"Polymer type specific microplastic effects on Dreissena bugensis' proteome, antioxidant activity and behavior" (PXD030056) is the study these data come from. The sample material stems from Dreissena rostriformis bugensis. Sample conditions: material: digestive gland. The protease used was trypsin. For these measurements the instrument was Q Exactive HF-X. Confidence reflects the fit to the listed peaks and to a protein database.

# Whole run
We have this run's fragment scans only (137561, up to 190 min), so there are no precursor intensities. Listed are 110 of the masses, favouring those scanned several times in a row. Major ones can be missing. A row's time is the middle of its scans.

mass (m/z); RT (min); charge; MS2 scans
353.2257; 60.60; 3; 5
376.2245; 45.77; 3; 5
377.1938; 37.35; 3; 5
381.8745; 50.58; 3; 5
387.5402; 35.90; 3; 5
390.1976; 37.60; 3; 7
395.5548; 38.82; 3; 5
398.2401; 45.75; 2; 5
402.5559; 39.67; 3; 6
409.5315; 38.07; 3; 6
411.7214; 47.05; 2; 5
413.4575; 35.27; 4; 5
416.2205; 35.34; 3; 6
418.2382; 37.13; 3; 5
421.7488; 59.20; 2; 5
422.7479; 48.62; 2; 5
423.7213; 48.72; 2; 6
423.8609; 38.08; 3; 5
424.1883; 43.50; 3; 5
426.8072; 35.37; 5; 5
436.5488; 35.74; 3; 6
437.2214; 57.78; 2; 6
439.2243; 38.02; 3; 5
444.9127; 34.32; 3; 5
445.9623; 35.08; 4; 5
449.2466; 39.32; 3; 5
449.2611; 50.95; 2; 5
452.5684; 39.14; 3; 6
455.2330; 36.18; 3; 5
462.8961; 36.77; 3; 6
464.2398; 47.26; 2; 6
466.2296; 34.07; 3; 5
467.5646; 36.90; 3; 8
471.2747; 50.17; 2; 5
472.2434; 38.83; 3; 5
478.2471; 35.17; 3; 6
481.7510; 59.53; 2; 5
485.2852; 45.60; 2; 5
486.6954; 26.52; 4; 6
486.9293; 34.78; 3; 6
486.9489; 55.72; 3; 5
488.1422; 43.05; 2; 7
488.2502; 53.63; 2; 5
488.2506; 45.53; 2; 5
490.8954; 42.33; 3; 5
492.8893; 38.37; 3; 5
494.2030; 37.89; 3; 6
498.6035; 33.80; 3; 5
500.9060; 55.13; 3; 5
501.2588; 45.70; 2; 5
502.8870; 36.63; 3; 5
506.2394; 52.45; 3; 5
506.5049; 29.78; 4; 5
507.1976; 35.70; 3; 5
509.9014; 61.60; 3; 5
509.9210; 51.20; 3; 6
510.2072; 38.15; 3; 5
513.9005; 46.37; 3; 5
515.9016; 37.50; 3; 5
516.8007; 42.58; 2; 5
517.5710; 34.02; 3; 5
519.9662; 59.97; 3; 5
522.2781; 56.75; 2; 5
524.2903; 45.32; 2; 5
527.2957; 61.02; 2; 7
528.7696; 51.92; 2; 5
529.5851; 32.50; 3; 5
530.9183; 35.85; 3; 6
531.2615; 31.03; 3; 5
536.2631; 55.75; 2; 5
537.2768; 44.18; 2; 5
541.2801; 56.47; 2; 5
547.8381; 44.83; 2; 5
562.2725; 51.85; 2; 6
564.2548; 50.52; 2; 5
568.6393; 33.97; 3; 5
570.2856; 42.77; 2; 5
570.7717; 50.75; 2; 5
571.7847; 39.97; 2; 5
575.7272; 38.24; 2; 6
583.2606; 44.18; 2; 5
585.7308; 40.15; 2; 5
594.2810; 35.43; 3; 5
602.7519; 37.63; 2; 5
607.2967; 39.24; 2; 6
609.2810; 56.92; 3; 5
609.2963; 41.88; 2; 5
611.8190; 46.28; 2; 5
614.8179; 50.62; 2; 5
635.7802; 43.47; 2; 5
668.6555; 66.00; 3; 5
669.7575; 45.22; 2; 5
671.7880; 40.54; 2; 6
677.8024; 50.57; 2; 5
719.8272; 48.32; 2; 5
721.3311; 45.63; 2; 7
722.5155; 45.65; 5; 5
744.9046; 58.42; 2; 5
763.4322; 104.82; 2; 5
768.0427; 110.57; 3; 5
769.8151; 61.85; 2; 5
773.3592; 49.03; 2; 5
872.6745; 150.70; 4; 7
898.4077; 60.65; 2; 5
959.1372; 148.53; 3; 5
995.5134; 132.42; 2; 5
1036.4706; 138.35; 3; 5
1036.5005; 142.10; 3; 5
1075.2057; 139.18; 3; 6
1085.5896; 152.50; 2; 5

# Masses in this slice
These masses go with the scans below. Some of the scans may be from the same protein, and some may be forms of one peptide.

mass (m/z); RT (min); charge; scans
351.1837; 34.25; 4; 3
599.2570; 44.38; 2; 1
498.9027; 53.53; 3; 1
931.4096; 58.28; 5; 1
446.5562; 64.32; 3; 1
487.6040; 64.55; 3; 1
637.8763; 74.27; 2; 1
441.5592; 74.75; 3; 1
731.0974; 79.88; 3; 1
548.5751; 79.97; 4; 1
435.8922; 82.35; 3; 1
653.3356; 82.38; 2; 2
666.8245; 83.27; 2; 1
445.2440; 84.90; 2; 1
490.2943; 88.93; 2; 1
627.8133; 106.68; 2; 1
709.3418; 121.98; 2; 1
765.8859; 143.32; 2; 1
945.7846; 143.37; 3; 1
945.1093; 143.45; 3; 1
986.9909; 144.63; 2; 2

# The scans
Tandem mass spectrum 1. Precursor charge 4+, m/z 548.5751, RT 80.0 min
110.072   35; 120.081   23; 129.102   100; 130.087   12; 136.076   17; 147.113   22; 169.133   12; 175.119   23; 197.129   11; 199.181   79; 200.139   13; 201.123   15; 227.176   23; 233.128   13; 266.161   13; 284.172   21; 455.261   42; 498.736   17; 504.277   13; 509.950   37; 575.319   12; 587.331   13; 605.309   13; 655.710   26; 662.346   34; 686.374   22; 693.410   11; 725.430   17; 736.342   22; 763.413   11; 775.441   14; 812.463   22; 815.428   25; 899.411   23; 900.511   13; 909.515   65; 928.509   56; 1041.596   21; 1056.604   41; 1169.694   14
What each peak is:
* 147.113 = y1
* 284.172 = y2
* 725.430 = y7
* 812.463 = y8
* 909.515 = y9
* 455.261 = y9²⁺
* 655.710 = y18³⁺
* 693.410 = y19³⁺
* 227.176 = b2
* 928.509 = b8
* 1041.596 = b9
* 129.102 = y1-H2O
* 130.087 = y1-NH3
* 266.161 = y2-H2O
* 199.181 = a2
* 900.511 = a8
* 201.123 = internal LS
* 110.072 = immonium H
Likeliest peptide: ILSTIDRELLKPSASVALHK (90%)
From: 26S proteasome regulatory subunit 6B (DPMN_095798, A0A9D4R342, Dreissena polymorpha)

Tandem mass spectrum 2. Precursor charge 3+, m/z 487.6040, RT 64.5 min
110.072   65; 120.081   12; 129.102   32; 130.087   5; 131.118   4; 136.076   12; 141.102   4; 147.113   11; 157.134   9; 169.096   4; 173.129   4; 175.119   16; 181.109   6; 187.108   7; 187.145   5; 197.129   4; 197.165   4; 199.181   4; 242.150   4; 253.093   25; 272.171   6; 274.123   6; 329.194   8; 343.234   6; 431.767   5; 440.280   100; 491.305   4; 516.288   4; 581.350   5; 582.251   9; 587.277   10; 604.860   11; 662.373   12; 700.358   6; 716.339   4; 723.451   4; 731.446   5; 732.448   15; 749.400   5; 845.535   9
What each peak is:
* 175.119 = y1
* 329.194 = y3
* 440.280 = y8²⁺
* 604.860 = y11²⁺
* 662.373 = y12²⁺
* 253.093 = b2
* 582.251 = b5
* 581.350 = y5-NH3
* 431.767 = y8-NH3²⁺
* 141.102 = internal PA-CO
* 169.096 = internal PA
* 110.072 = immonium H
Likeliest peptide: HDTLDPALLRPGR (90%)
From: 26S proteasome regulatory subunit 6B (DPMN_095798, A0A9D4R342, Dreissena polymorpha)

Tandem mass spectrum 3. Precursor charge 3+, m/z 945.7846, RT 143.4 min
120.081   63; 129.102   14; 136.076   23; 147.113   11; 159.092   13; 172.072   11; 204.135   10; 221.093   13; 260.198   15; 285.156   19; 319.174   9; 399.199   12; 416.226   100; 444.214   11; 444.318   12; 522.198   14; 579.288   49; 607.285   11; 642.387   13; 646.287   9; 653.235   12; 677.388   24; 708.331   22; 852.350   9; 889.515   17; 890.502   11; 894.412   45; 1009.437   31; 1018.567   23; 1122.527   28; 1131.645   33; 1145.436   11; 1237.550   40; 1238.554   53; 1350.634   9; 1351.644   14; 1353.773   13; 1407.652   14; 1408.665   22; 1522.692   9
What each peak is:
* 147.113 = y1
* 260.198 = y2
* 444.318 = y4
* 889.515 = y8
* 1018.567 = y9
* 1131.645 = y10
* 1145.436 = b9
* 653.235 = b10²⁺
* 129.102 = y1-H2O
* 285.156 = internal IGN
* 120.081 = immonium F
Likeliest peptide: FEC[Carbamidomethyl]QHGEQEC[Carbamidomethyl]IGNLIETC[Carbamidomethyl]AIAIIK via the M+2 peak (85%)
From: Saposin A-type domain-containing protein (DPMN_152454, A0A9D4FLA4, Dreissena polymorpha)

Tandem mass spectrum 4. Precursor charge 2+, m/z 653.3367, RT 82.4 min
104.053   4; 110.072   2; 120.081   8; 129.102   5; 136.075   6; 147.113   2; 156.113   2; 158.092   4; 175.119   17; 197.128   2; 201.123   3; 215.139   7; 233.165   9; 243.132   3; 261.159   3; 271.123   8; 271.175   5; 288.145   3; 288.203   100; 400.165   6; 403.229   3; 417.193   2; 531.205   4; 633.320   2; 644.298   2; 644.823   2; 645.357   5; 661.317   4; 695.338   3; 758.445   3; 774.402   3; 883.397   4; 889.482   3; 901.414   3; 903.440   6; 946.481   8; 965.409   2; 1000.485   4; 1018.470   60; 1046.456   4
What each peak is:
* 175.119 = y1
* 288.203 = y2
* 403.229 = y3
* 645.357 = y5
* 758.445 = y6
* 889.482 = y7
* 288.145 = b2
* 417.193 = b3
* 661.317 = b5
* 774.402 = b6
* 903.440 = b7
* 1018.470 = b8
* 158.092 = y1-NH3
* 271.175 = y2-NH3
* 271.123 = b2-NH3
* 400.165 = b3-NH3
* 531.205 = b4-NH3
* 644.298 = b5-NH3
* 633.320 = a5
* 644.823 = precursor-NH3²⁺
* 215.139 = internal LE-CO
* 243.132 = internal LE
* 104.053 = immonium M
Likeliest peptide: MREMILEDLR (99%)
From: Pyruvate carboxyltransferase domain-containing protein (DPMN_042806, A0A9D4CZA3, Dreissena polymorpha)

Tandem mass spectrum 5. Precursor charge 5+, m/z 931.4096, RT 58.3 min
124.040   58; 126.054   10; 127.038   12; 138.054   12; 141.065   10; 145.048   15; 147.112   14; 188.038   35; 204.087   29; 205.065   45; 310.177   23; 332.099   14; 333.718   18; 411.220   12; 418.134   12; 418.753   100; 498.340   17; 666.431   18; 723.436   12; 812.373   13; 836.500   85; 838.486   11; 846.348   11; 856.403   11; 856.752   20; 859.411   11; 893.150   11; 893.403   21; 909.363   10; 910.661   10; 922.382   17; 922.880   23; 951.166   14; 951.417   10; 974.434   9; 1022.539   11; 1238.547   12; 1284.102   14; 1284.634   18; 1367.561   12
What each peak is: no ion series assigned
Likeliest peptide: no peptide assigned

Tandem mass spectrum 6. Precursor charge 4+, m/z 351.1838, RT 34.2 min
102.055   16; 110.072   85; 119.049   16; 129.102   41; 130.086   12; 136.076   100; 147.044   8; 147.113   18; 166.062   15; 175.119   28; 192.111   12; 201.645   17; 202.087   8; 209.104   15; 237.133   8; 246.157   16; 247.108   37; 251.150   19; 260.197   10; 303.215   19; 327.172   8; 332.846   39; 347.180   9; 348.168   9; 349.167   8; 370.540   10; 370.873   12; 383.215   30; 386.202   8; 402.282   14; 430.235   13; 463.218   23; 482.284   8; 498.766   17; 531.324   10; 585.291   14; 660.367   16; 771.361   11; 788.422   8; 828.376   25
What each peak is:
* 175.119 = y1
* 303.215 = y2
* 402.282 = y3
* 201.645 = y3²⁺
* 531.324 = y4
* 660.367 = y5
* 788.422 = y6
* 430.235 = y7²⁺
* 498.766 = y8²⁺
* 332.846 = y8³⁺
* 370.540 = y9³⁺
* 386.202 = y6-NH3²⁺
* 102.055 = a1
* 209.104 = internal HA
* 251.150 = internal LH
* 110.072 = immonium H
* 136.076 = immonium Y
* 370.873 = y9³⁺ iso1
Likeliest peptide: EYLHAQEEVKR (99%)
From: 26S proteasome regulatory subunit 6B (DPMN_095798, A0A9D4R342, Dreissena polymorpha)

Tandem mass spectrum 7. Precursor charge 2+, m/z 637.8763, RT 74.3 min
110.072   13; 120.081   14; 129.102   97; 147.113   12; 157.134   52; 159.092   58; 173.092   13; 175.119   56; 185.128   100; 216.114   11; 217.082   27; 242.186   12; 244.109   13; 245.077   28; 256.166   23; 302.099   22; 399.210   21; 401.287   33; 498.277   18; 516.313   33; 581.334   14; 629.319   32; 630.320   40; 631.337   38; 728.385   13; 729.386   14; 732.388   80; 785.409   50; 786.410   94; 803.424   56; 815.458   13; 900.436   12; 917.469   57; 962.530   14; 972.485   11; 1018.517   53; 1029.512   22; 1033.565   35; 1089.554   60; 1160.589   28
What each peak is:
* 147.113 = y1
* 815.458 = y7
* 962.530 = y8
* 1033.565 = y9
* 581.334 = y10²⁺
* 242.186 = b2
* 129.102 = y1-H2O
* 120.081 = immonium F
Likeliest peptide: IKAFLEQLGQK (90%)
From: Uncharacterized protein (DPMN_004526, A0A9D4RVZ9, Dreissena polymorpha)

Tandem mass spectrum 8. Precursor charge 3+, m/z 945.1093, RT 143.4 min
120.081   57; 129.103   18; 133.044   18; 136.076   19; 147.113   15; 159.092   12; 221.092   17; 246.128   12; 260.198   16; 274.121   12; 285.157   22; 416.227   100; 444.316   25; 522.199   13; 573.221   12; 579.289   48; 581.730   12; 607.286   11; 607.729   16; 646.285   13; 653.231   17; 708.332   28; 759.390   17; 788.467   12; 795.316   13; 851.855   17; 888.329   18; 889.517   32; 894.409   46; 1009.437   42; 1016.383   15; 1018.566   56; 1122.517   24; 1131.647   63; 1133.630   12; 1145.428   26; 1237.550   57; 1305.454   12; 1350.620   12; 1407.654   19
What each peak is:
* 147.113 = y1
* 260.198 = y2
* 444.316 = y4
* 788.467 = y7
* 889.517 = y8
* 1018.566 = y9
* 1131.647 = y10
* 888.329 = b7
* 1016.383 = b8
* 1145.428 = b9
* 573.221 = b9²⁺
* 1305.454 = b10
* 653.231 = b10²⁺
* 795.316 = b13²⁺
* 851.855 = b14²⁺
* 129.103 = y1-H2O
* 246.128 = internal C[Carbamidomethyl]I-CO
* 274.121 = internal C[Carbamidomethyl]I
* 285.157 = internal IGN
* 120.081 = immonium F
* 133.044 = immonium C(cam)
Likeliest peptide: FEC[Carbamidomethyl]QHGEQEC[Carbamidomethyl]IGNLIETC[Carbamidomethyl]AIAIIK (90%)
From: Saposin A-type domain-containing protein (DPMN_152454, A0A9D4FLA4, Dreissena polymorpha)
Another precursor seems to contribute: YGFNGLDLDWEYPGSR [z=2] - b2 221.092, y4 416.227, y5 579.289, y6 708.332, y7 894.409, y8 1009.437, y9 1122.517, y10 1237.550, y12 1407.654

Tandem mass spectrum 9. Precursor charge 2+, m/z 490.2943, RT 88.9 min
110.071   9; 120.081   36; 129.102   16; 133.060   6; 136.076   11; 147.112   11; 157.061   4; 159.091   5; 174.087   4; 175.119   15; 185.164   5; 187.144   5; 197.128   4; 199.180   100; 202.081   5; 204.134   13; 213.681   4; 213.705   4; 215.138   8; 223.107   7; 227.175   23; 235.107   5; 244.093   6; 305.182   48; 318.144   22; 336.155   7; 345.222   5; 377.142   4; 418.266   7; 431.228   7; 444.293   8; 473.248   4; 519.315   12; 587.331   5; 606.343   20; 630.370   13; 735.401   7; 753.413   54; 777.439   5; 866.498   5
What each peak is:
* 147.112 = y1
* 204.134 = y2
* 305.182 = y3
* 418.266 = y4
* 519.315 = y5
* 606.343 = y6
* 753.413 = y7
* 866.498 = y8
* 227.175 = b2
* 129.102 = y1-H2O
* 735.401 = y7-H2O
* 199.180 = a2
* 187.144 = internal TI-CO
* 197.128 = internal TI-H2O
* 215.138 = internal TI
* 235.107 = internal FS
* 318.144 = internal FST-H2O
* 336.155 = internal FST
* 120.081 = immonium F
Likeliest peptide: LIFSTITGK (99%)
From: 26S proteasome regulatory subunit 6B (DPMN_095798, A0A9D4R342, Dreissena polymorpha)
Another precursor seems to contribute: NSFWVVAR [z=2] - y1 175.119, b2 202.081, y3 345.222, y4 444.293, y5 630.370, y6 777.439

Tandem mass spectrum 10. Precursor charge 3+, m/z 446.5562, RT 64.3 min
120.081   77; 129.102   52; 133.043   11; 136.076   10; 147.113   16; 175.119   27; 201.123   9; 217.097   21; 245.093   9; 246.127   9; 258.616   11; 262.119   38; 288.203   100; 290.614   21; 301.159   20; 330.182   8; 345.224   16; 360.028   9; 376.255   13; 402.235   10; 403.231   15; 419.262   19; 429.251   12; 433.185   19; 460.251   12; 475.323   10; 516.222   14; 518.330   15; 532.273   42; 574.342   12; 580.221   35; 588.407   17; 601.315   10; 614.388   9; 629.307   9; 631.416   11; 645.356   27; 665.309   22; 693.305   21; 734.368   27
Against scan 4, the neutral mass is about 31.99 Da heavier. Recurring here: scan 4's y1, y2, y3 and y5. Shifted by that mass: that scan's b5 to 693.305.
What each peak is:
* 175.119 = y1
* 288.203 = y2
* 403.231 = y3
* 532.273 = y4
* 645.356 = y5
* 433.185 = b3
* 217.097 = b3²⁺
* 580.221 = b4
* 290.614 = b4²⁺
* 693.305 = b5
* 516.222 = b4-CH4SO
* 629.307 = b5-CH4SO
* 665.309 = a5
Likeliest peptide: M[Oxidation]REM[Oxidation]ILEDLR (99%)
From: Pyruvate carboxyltransferase domain-containing protein (DPMN_042806, A0A9D4CZA3, Dreissena polymorpha)

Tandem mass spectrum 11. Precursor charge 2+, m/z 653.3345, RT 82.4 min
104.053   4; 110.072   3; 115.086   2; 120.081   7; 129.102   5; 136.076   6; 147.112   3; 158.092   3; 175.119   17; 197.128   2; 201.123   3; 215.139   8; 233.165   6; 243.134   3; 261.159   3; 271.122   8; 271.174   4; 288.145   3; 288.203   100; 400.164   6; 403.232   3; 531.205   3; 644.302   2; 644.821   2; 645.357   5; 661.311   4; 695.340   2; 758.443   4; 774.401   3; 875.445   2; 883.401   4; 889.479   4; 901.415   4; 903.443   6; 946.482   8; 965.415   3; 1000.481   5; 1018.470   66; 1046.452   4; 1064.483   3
Same precursor as scan 4 and at about the same time. Recurring here: scan 4's b7, b8, y1, y2, y3, y5, y6 and y7.
What each peak is:
* 175.119 = y1
* 288.203 = y2
* 403.232 = y3
* 645.357 = y5
* 758.443 = y6
* 889.479 = y7
* 288.145 = b2
* 661.311 = b5
* 774.401 = b6
* 903.443 = b7
* 1018.470 = b8
* 158.092 = y1-NH3
* 271.174 = y2-NH3
* 271.122 = b2-NH3
* 400.164 = b3-NH3
* 531.205 = b4-NH3
* 875.445 = a7
* 644.821 = precursor-NH3²⁺
* 215.139 = internal LE-CO
* 243.134 = internal LE
* 104.053 = immonium M
Likeliest peptide: MREMILEDLR (99%)
From: Pyruvate carboxyltransferase domain-containing protein (DPMN_042806, A0A9D4CZA3, Dreissena polymorpha)

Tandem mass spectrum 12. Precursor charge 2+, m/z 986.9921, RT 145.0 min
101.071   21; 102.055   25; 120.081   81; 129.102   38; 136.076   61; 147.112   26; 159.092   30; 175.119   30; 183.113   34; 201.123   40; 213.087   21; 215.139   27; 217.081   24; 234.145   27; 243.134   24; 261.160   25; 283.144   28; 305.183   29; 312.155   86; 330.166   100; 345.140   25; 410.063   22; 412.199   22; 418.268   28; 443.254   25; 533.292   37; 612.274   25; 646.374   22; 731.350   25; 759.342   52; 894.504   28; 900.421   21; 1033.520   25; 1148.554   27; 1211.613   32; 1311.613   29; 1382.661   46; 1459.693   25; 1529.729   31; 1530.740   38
What each peak is:
* 147.112 = y1
* 234.145 = y2
* 305.183 = y3
* 418.268 = y4
* 1211.613 = y11
* 1530.740 = y14
* 201.123 = b2
* 330.166 = b3
* 443.254 = b4
* 129.102 = y1-H2O
* 183.113 = b2-H2O
* 312.155 = b3-H2O
* 215.139 = internal TL
* 217.081 = internal SE
* 243.134 = internal EL
* 261.160 = internal LF
* 102.055 = immonium E
* 120.081 = immonium F
Likeliest peptide: LSELFGN[Deamidated]SSEFTLEIASK (40%) or LSELFGNSSEFTLEIASK via the M+1 peak (15%)
From: Pyruvate carboxyltransferase domain-containing protein (DPMN_042806, A0A9D4CZA3, Dreissena polymorpha), if the peptide is right

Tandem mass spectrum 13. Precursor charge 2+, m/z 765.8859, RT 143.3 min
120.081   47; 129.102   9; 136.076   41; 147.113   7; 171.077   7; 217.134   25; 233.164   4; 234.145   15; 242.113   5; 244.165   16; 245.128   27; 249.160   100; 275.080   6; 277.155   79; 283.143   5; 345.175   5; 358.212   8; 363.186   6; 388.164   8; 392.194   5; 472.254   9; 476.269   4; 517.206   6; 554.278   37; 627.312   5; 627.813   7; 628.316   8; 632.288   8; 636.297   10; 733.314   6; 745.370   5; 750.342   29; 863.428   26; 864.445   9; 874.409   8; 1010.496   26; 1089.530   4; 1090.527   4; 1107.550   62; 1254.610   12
What each peak is:
* 147.113 = y1
* 234.145 = y2
* 363.186 = y3
* 476.269 = y4
* 636.297 = y5
* 750.342 = y6
* 863.428 = y7
* 1010.496 = y8
* 1107.550 = y9
* 554.278 = y9²⁺
* 1254.610 = y10
* 627.813 = y10²⁺
* 277.155 = b2
* 129.102 = y1-H2O
* 345.175 = y3-H2O
* 733.314 = y6-NH3
* 1089.530 = y9-H2O
* 1090.527 = y9-NH3
* 249.160 = a2
* 217.134 = internal FP-CO
* 245.128 = internal FP
* 275.080 = internal NC[Carbamidomethyl]
* 358.212 = internal PFI
* 388.164 = internal INC[Carbamidomethyl]
* 392.194 = internal FPF
* 472.254 = internal PFIN
* 517.206 = internal NC[Carbamidomethyl]IE
* 632.288 = internal PFINC[Carbamidomethyl]
* 745.370 = internal PFINC[Carbamidomethyl]I
* 120.081 = immonium F
* 136.076 = immonium Y
* 628.316 = y10²⁺ iso1
Likeliest peptide: IYFPFINC[Carbamidomethyl]IESK (99%)
From: Saposin A-type domain-containing protein (DPMN_152454, A0A9D4FLA4, Dreissena polymorpha)

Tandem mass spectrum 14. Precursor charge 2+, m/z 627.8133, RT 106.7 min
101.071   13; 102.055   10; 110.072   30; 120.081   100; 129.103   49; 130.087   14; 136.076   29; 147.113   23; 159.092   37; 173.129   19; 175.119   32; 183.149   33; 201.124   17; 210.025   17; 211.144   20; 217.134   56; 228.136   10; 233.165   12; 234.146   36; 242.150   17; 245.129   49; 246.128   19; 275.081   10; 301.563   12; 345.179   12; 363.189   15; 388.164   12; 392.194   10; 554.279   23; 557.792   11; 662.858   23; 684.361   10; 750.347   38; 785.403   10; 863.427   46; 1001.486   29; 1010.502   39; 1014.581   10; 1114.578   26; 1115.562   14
Compared with scan 13, the neutral mass is about 276.15 Da lighter. Recurring here: scan 13's y1, y2, y3, y6, y7, y8 and y9²⁺.
What each peak is:
* 147.113 = y1
* 234.146 = y2
* 363.189 = y3
* 750.347 = y6
* 863.427 = y7
* 1010.502 = y8
* 554.279 = y9²⁺
* 245.129 = b2
* 392.194 = b3
* 129.103 = y1-H2O
* 130.087 = y1-NH3
* 345.179 = y3-H2O
* 217.134 = a2
* 228.136 = internal IN
* 275.081 = internal NC[Carbamidomethyl]
* 388.164 = internal INC[Carbamidomethyl]
* 102.055 = immonium E
* 120.081 = immonium F
Likeliest peptide: FPFINC[Carbamidomethyl]IESK (99%)
From: Saposin A-type domain-containing protein (DPMN_152454, A0A9D4FLA4, Dreissena polymorpha)

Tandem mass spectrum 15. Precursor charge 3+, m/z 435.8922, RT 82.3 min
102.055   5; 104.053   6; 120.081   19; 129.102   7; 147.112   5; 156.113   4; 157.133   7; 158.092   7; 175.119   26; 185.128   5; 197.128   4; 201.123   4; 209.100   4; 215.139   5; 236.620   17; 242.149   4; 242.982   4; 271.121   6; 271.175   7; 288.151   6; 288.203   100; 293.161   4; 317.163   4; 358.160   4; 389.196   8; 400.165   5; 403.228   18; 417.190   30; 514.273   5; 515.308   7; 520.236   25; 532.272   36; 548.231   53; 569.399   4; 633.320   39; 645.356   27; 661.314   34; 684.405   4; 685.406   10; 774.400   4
The same neutral mass as scan 11, at another charge and at about the same time. Recurring here: that scan's b2, b5, b6, y1, y2, y3 and y5.
What each peak is:
* 175.119 = y1
* 288.203 = y2
* 403.228 = y3
* 532.272 = y4
* 645.356 = y5
* 288.151 = b2
* 417.190 = b3
* 209.100 = b3²⁺
* 548.231 = b4
* 661.314 = b5
* 774.400 = b6
* 158.092 = y1-NH3
* 271.175 = y2-NH3
* 271.121 = b2-NH3
* 400.165 = b3-NH3
* 389.196 = a3
* 520.236 = a4
* 633.320 = a5
* 358.160 = internal LED
* 102.055 = immonium E
* 104.053 = immonium M
Likeliest peptide: MREMILEDLR (99%)
From: Pyruvate carboxyltransferase domain-containing protein (DPMN_042806, A0A9D4CZA3, Dreissena polymorpha)

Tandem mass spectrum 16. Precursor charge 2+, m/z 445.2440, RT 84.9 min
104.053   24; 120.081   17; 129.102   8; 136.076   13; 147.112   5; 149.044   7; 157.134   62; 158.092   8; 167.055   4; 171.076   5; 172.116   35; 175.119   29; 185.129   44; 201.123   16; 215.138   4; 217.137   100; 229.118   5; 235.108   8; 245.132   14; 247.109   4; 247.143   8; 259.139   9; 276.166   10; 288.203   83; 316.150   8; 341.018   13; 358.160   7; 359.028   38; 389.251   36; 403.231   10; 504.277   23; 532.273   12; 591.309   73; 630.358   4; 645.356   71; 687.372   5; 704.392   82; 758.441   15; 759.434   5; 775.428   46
Relative to scan 11, the neutral mass is about 416.18 Da lighter. Shared peaks include scan 11's y1, y2, y3, y5 and y6. Moved by the same mass: scan 11's b5 to 245.132 (b2 here).
What each peak is:
* 175.119 = y1
* 288.203 = y2
* 403.231 = y3
* 532.273 = y4
* 645.356 = y5
* 758.441 = y6
* 245.132 = b2
* 158.092 = y1-NH3
* 217.137 = a2
* 358.160 = internal LED
* 104.053 = immonium M
Likeliest peptide: MILEDLR (99%)
From: Pyruvate carboxyltransferase domain-containing protein (DPMN_042806, A0A9D4CZA3, Dreissena polymorpha)

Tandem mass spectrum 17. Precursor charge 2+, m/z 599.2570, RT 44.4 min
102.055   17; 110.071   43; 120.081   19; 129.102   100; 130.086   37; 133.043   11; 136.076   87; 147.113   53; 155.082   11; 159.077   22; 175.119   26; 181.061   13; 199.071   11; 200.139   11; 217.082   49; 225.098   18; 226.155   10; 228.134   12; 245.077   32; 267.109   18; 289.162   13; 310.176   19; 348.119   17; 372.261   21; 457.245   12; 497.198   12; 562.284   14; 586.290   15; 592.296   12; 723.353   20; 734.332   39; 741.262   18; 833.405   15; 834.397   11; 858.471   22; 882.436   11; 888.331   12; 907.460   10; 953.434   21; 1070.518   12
What each peak is:
* 147.113 = y1
* 310.176 = y2
* 457.245 = y3
* 586.290 = y4
* 723.353 = y5
* 953.434 = y7
* 245.077 = b2
* 741.262 = b6
* 888.331 = b7
* 129.102 = y1-H2O
* 130.086 = y1-NH3
* 217.082 = a2
* 267.109 = internal EH
* 497.198 = internal ETEH
* 102.055 = immonium E
* 110.071 = immonium H
* 120.081 = immonium F
* 136.076 = immonium Y
Likeliest peptide: DETEHEFYK (99%)
From: 26S proteasome regulatory subunit 6B (DPMN_095798, A0A9D4R342, Dreissena polymorpha)

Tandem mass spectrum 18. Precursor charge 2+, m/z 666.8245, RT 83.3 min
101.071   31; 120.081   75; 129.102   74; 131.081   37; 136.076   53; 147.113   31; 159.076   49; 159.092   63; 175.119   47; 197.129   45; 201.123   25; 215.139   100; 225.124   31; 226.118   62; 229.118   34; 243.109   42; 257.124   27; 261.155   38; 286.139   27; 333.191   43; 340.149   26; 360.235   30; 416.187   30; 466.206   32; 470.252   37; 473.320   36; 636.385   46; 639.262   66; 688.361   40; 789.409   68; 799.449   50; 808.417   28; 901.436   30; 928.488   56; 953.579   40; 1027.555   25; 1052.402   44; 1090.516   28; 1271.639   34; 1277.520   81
What each peak is:
* 147.113 = y1
* 261.155 = y2
* 688.361 = y6
* 789.409 = y7
* 1090.516 = y9
* 129.102 = y1-H2O
* 225.124 = b2-H2O
* 340.149 = b3-H2O
* 215.139 = a2
* 101.071 = immonium Q
* 159.092 = immonium W
Likeliest peptide: EIDWTADQINK (99%)
From: Uncharacterized protein (DPMN_076841, A0A9D3YMB4, Dreissena polymorpha)

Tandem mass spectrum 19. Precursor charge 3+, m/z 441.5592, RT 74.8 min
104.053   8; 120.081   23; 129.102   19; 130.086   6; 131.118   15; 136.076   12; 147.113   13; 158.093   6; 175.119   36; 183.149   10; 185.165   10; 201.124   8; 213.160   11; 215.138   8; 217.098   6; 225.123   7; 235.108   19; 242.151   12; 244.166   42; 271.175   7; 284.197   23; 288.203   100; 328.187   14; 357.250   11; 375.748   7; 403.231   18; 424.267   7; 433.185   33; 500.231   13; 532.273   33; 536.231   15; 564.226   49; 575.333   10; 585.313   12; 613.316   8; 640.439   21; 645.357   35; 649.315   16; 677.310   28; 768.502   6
What each peak is:
* 175.119 = y1
* 288.203 = y2
* 403.231 = y3
* 532.273 = y4
* 645.357 = y5
* 433.185 = b3
* 217.098 = b3²⁺
* 564.226 = b4
* 677.310 = b5
* 158.093 = y1-NH3
* 271.175 = y2-NH3
* 500.231 = b4-CH4SO
* 613.316 = b5-CH4SO
* 536.231 = a4
* 649.315 = a5
* 104.053 = immonium M
Likeliest peptide: M[Oxidation]REMILEDLR via the M+1 peak (98%)
From: Pyruvate carboxyltransferase domain-containing protein (DPMN_042806, A0A9D4CZA3, Dreissena polymorpha)

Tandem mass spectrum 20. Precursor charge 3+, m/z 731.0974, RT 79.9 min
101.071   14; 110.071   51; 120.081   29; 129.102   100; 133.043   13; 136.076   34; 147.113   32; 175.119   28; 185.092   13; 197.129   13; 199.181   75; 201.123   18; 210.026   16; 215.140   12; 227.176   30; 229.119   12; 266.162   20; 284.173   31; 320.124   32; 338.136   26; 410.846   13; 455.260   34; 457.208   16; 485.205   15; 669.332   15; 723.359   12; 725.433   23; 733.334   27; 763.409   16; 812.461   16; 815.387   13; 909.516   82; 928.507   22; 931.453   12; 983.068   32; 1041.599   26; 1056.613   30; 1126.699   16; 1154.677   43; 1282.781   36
Same neutral mass as scan 1, in a different charge state and at about the same time. The peaks in common include scan 1's b8, b9, y1, y2, y7, y8, y9 and y9²⁺.
What each peak is:
* 147.113 = y1
* 284.173 = y2
* 725.433 = y7
* 812.461 = y8
* 909.516 = y9
* 455.260 = y9²⁺
* 983.068 = y18²⁺
* 227.176 = b2
* 928.507 = b8
* 1041.599 = b9
* 1154.677 = b10
* 1282.781 = b11
* 129.102 = y1-H2O
* 266.162 = y2-H2O
* 199.181 = a2
* 185.092 = internal PS
* 197.129 = internal TI-H2O
* 201.123 = internal LS
* 215.140 = internal TI
* 229.119 = internal ID
* 110.071 = immonium H
Likeliest peptide: ILSTIDRELLKPSASVALHK (90%)
From: 26S proteasome regulatory subunit 6B (DPMN_095798, A0A9D4R342, Dreissena polymorpha)

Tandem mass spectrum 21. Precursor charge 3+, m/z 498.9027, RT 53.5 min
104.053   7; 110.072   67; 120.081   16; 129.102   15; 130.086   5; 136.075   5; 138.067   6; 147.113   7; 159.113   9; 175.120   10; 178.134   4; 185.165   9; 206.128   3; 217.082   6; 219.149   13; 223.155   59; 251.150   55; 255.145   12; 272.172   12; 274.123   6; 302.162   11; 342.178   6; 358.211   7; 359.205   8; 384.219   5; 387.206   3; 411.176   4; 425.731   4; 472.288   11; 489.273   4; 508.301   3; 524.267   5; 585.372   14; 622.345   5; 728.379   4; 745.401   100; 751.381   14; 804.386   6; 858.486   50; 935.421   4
What each peak is:
* 175.120 = y1
* 804.386 = y6
* 935.421 = y7
* 185.165 = a2
* 104.053 = immonium M
Likeliest peptide: VISEMMNEEEKR (50%)
From: Uncharacterized protein (DPMN_004526, A0A9D4RVZ9, Dreissena polymorpha), if the peptide is right

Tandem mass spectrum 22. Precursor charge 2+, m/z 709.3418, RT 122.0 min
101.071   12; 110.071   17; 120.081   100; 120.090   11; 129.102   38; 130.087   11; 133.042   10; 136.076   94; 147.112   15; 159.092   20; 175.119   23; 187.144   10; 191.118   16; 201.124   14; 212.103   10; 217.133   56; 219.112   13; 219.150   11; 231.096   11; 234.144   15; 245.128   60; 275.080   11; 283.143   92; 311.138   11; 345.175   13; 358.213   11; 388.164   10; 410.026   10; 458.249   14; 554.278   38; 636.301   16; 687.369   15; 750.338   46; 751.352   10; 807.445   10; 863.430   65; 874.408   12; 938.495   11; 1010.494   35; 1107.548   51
Against scan 13, this peptide measures about 113.09 Da lighter. Recurring here: that scan's y1, y2, y5, y6, y7, y8, y9 and y9²⁺.
What each peak is:
* 147.112 = y1
* 234.144 = y2
* 636.301 = y5
* 750.338 = y6
* 863.430 = y7
* 1010.494 = y8
* 1107.548 = y9
* 554.278 = y9²⁺
* 311.138 = b2
* 129.102 = y1-H2O
* 130.087 = y1-NH3
* 345.175 = y3-H2O
* 283.143 = a2
* 217.133 = internal FP-CO
* 245.128 = internal FP
* 275.080 = internal NC[Carbamidomethyl]
* 358.213 = internal PFI
* 388.164 = internal INC[Carbamidomethyl]
* 120.081 = immonium F
* 133.042 = immonium C(cam)
* 136.076 = immonium Y
Likeliest peptide: YFPFINC[Carbamidomethyl]IESK (99%)
From: Saposin A-type domain-containing protein (DPMN_152454, A0A9D4FLA4, Dreissena polymorpha)

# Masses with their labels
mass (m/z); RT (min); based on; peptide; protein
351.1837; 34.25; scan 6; EYLHAQEEVKR; 26S proteasome regulatory subunit 6B (A0A9D4R342)
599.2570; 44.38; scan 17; DETEHEFYK; 26S proteasome regulatory subunit 6B (A0A9D4R342)
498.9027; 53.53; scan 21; VISEMMNEEEKR (uncertain); Uncharacterized protein (A0A9D4RVZ9), if the peptide is right
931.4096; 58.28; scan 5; unlabelled; -
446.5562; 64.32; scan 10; M[Oxidation]REM[Oxidation]ILEDLR; Pyruvate carboxyltransferase domain-containing protein (A0A9D4CZA3)
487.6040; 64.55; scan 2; HDTLDPALLRPGR; 26S proteasome regulatory subunit 6B (A0A9D4R342)
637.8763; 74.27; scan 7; IKAFLEQLGQK; Uncharacterized protein (A0A9D4RVZ9)
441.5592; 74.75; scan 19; M[Oxidation]REMILEDLR via the M+1 peak; Pyruvate carboxyltransferase domain-containing protein (A0A9D4CZA3)
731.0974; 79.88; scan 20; ILSTIDRELLKPSASVALHK; 26S proteasome regulatory subunit 6B (A0A9D4R342)
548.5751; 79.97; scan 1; ILSTIDRELLKPSASVALHK; 26S proteasome regulatory subunit 6B (A0A9D4R342)
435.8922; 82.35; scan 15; MREMILEDLR; Pyruvate carboxyltransferase domain-containing protein (A0A9D4CZA3)
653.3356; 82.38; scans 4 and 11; MREMILEDLR; Pyruvate carboxyltransferase domain-containing protein (A0A9D4CZA3)
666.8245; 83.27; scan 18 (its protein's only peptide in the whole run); EIDWTADQINK; Uncharacterized protein (A0A9D3YMB4) (rests on one peptide)
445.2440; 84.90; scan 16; MILEDLR; Pyruvate carboxyltransferase domain-containing protein (A0A9D4CZA3)
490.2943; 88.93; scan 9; LIFSTITGK; 26S proteasome regulatory subunit 6B (A0A9D4R342)
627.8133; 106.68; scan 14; FPFINC[Carbamidomethyl]IESK; Saposin A-type domain-containing protein (A0A9D4FLA4)
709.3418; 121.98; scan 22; YFPFINC[Carbamidomethyl]IESK; Saposin A-type domain-containing protein (A0A9D4FLA4)
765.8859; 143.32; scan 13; IYFPFINC[Carbamidomethyl]IESK; Saposin A-type domain-containing protein (A0A9D4FLA4)
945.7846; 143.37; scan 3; FEC[Carbamidomethyl]QHGEQEC[Carbamidomethyl]IGNLIETC[Carbamidomethyl]AIAIIK via the M+2 peak; Saposin A-type domain-containing protein (A0A9D4FLA4)
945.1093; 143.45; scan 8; FEC[Carbamidomethyl]QHGEQEC[Carbamidomethyl]IGNLIETC[Carbamidomethyl]AIAIIK; Saposin A-type domain-containing protein (A0A9D4FLA4)
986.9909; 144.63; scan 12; LSELFGN[Deamidated]SSEFTLEIASK (only a guess); Pyruvate carboxyltransferase domain-containing protein (A0A9D4CZA3), if the peptide is right

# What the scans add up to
- Scans 1, 2, 6, 9, 17 and 20: 5 peptides of 26S proteasome regulatory subunit 6B (DPMN_095798, A0A9D4R342, Dreissena polymorpha). These scans cover residues 70-80, 114-133, 313-325, 342-350 and 409-417 of its 417 residues.
- Scans 3, 8, 13, 14 and 22: 4 peptides of Saposin A-type domain-containing protein (DPMN_152454, A0A9D4FLA4, Dreissena polymorpha). These scans cover residues 115-138 and 142-153 of its 257 residues.
- Scans 4, 10, 11, 15, 16 and 19: 2 peptides of Pyruvate carboxyltransferase domain-containing protein (DPMN_042806, A0A9D4CZA3, Dreissena polymorpha). These scans cover residues 394-403 of its 438 residues. Scan 12 may belong here too.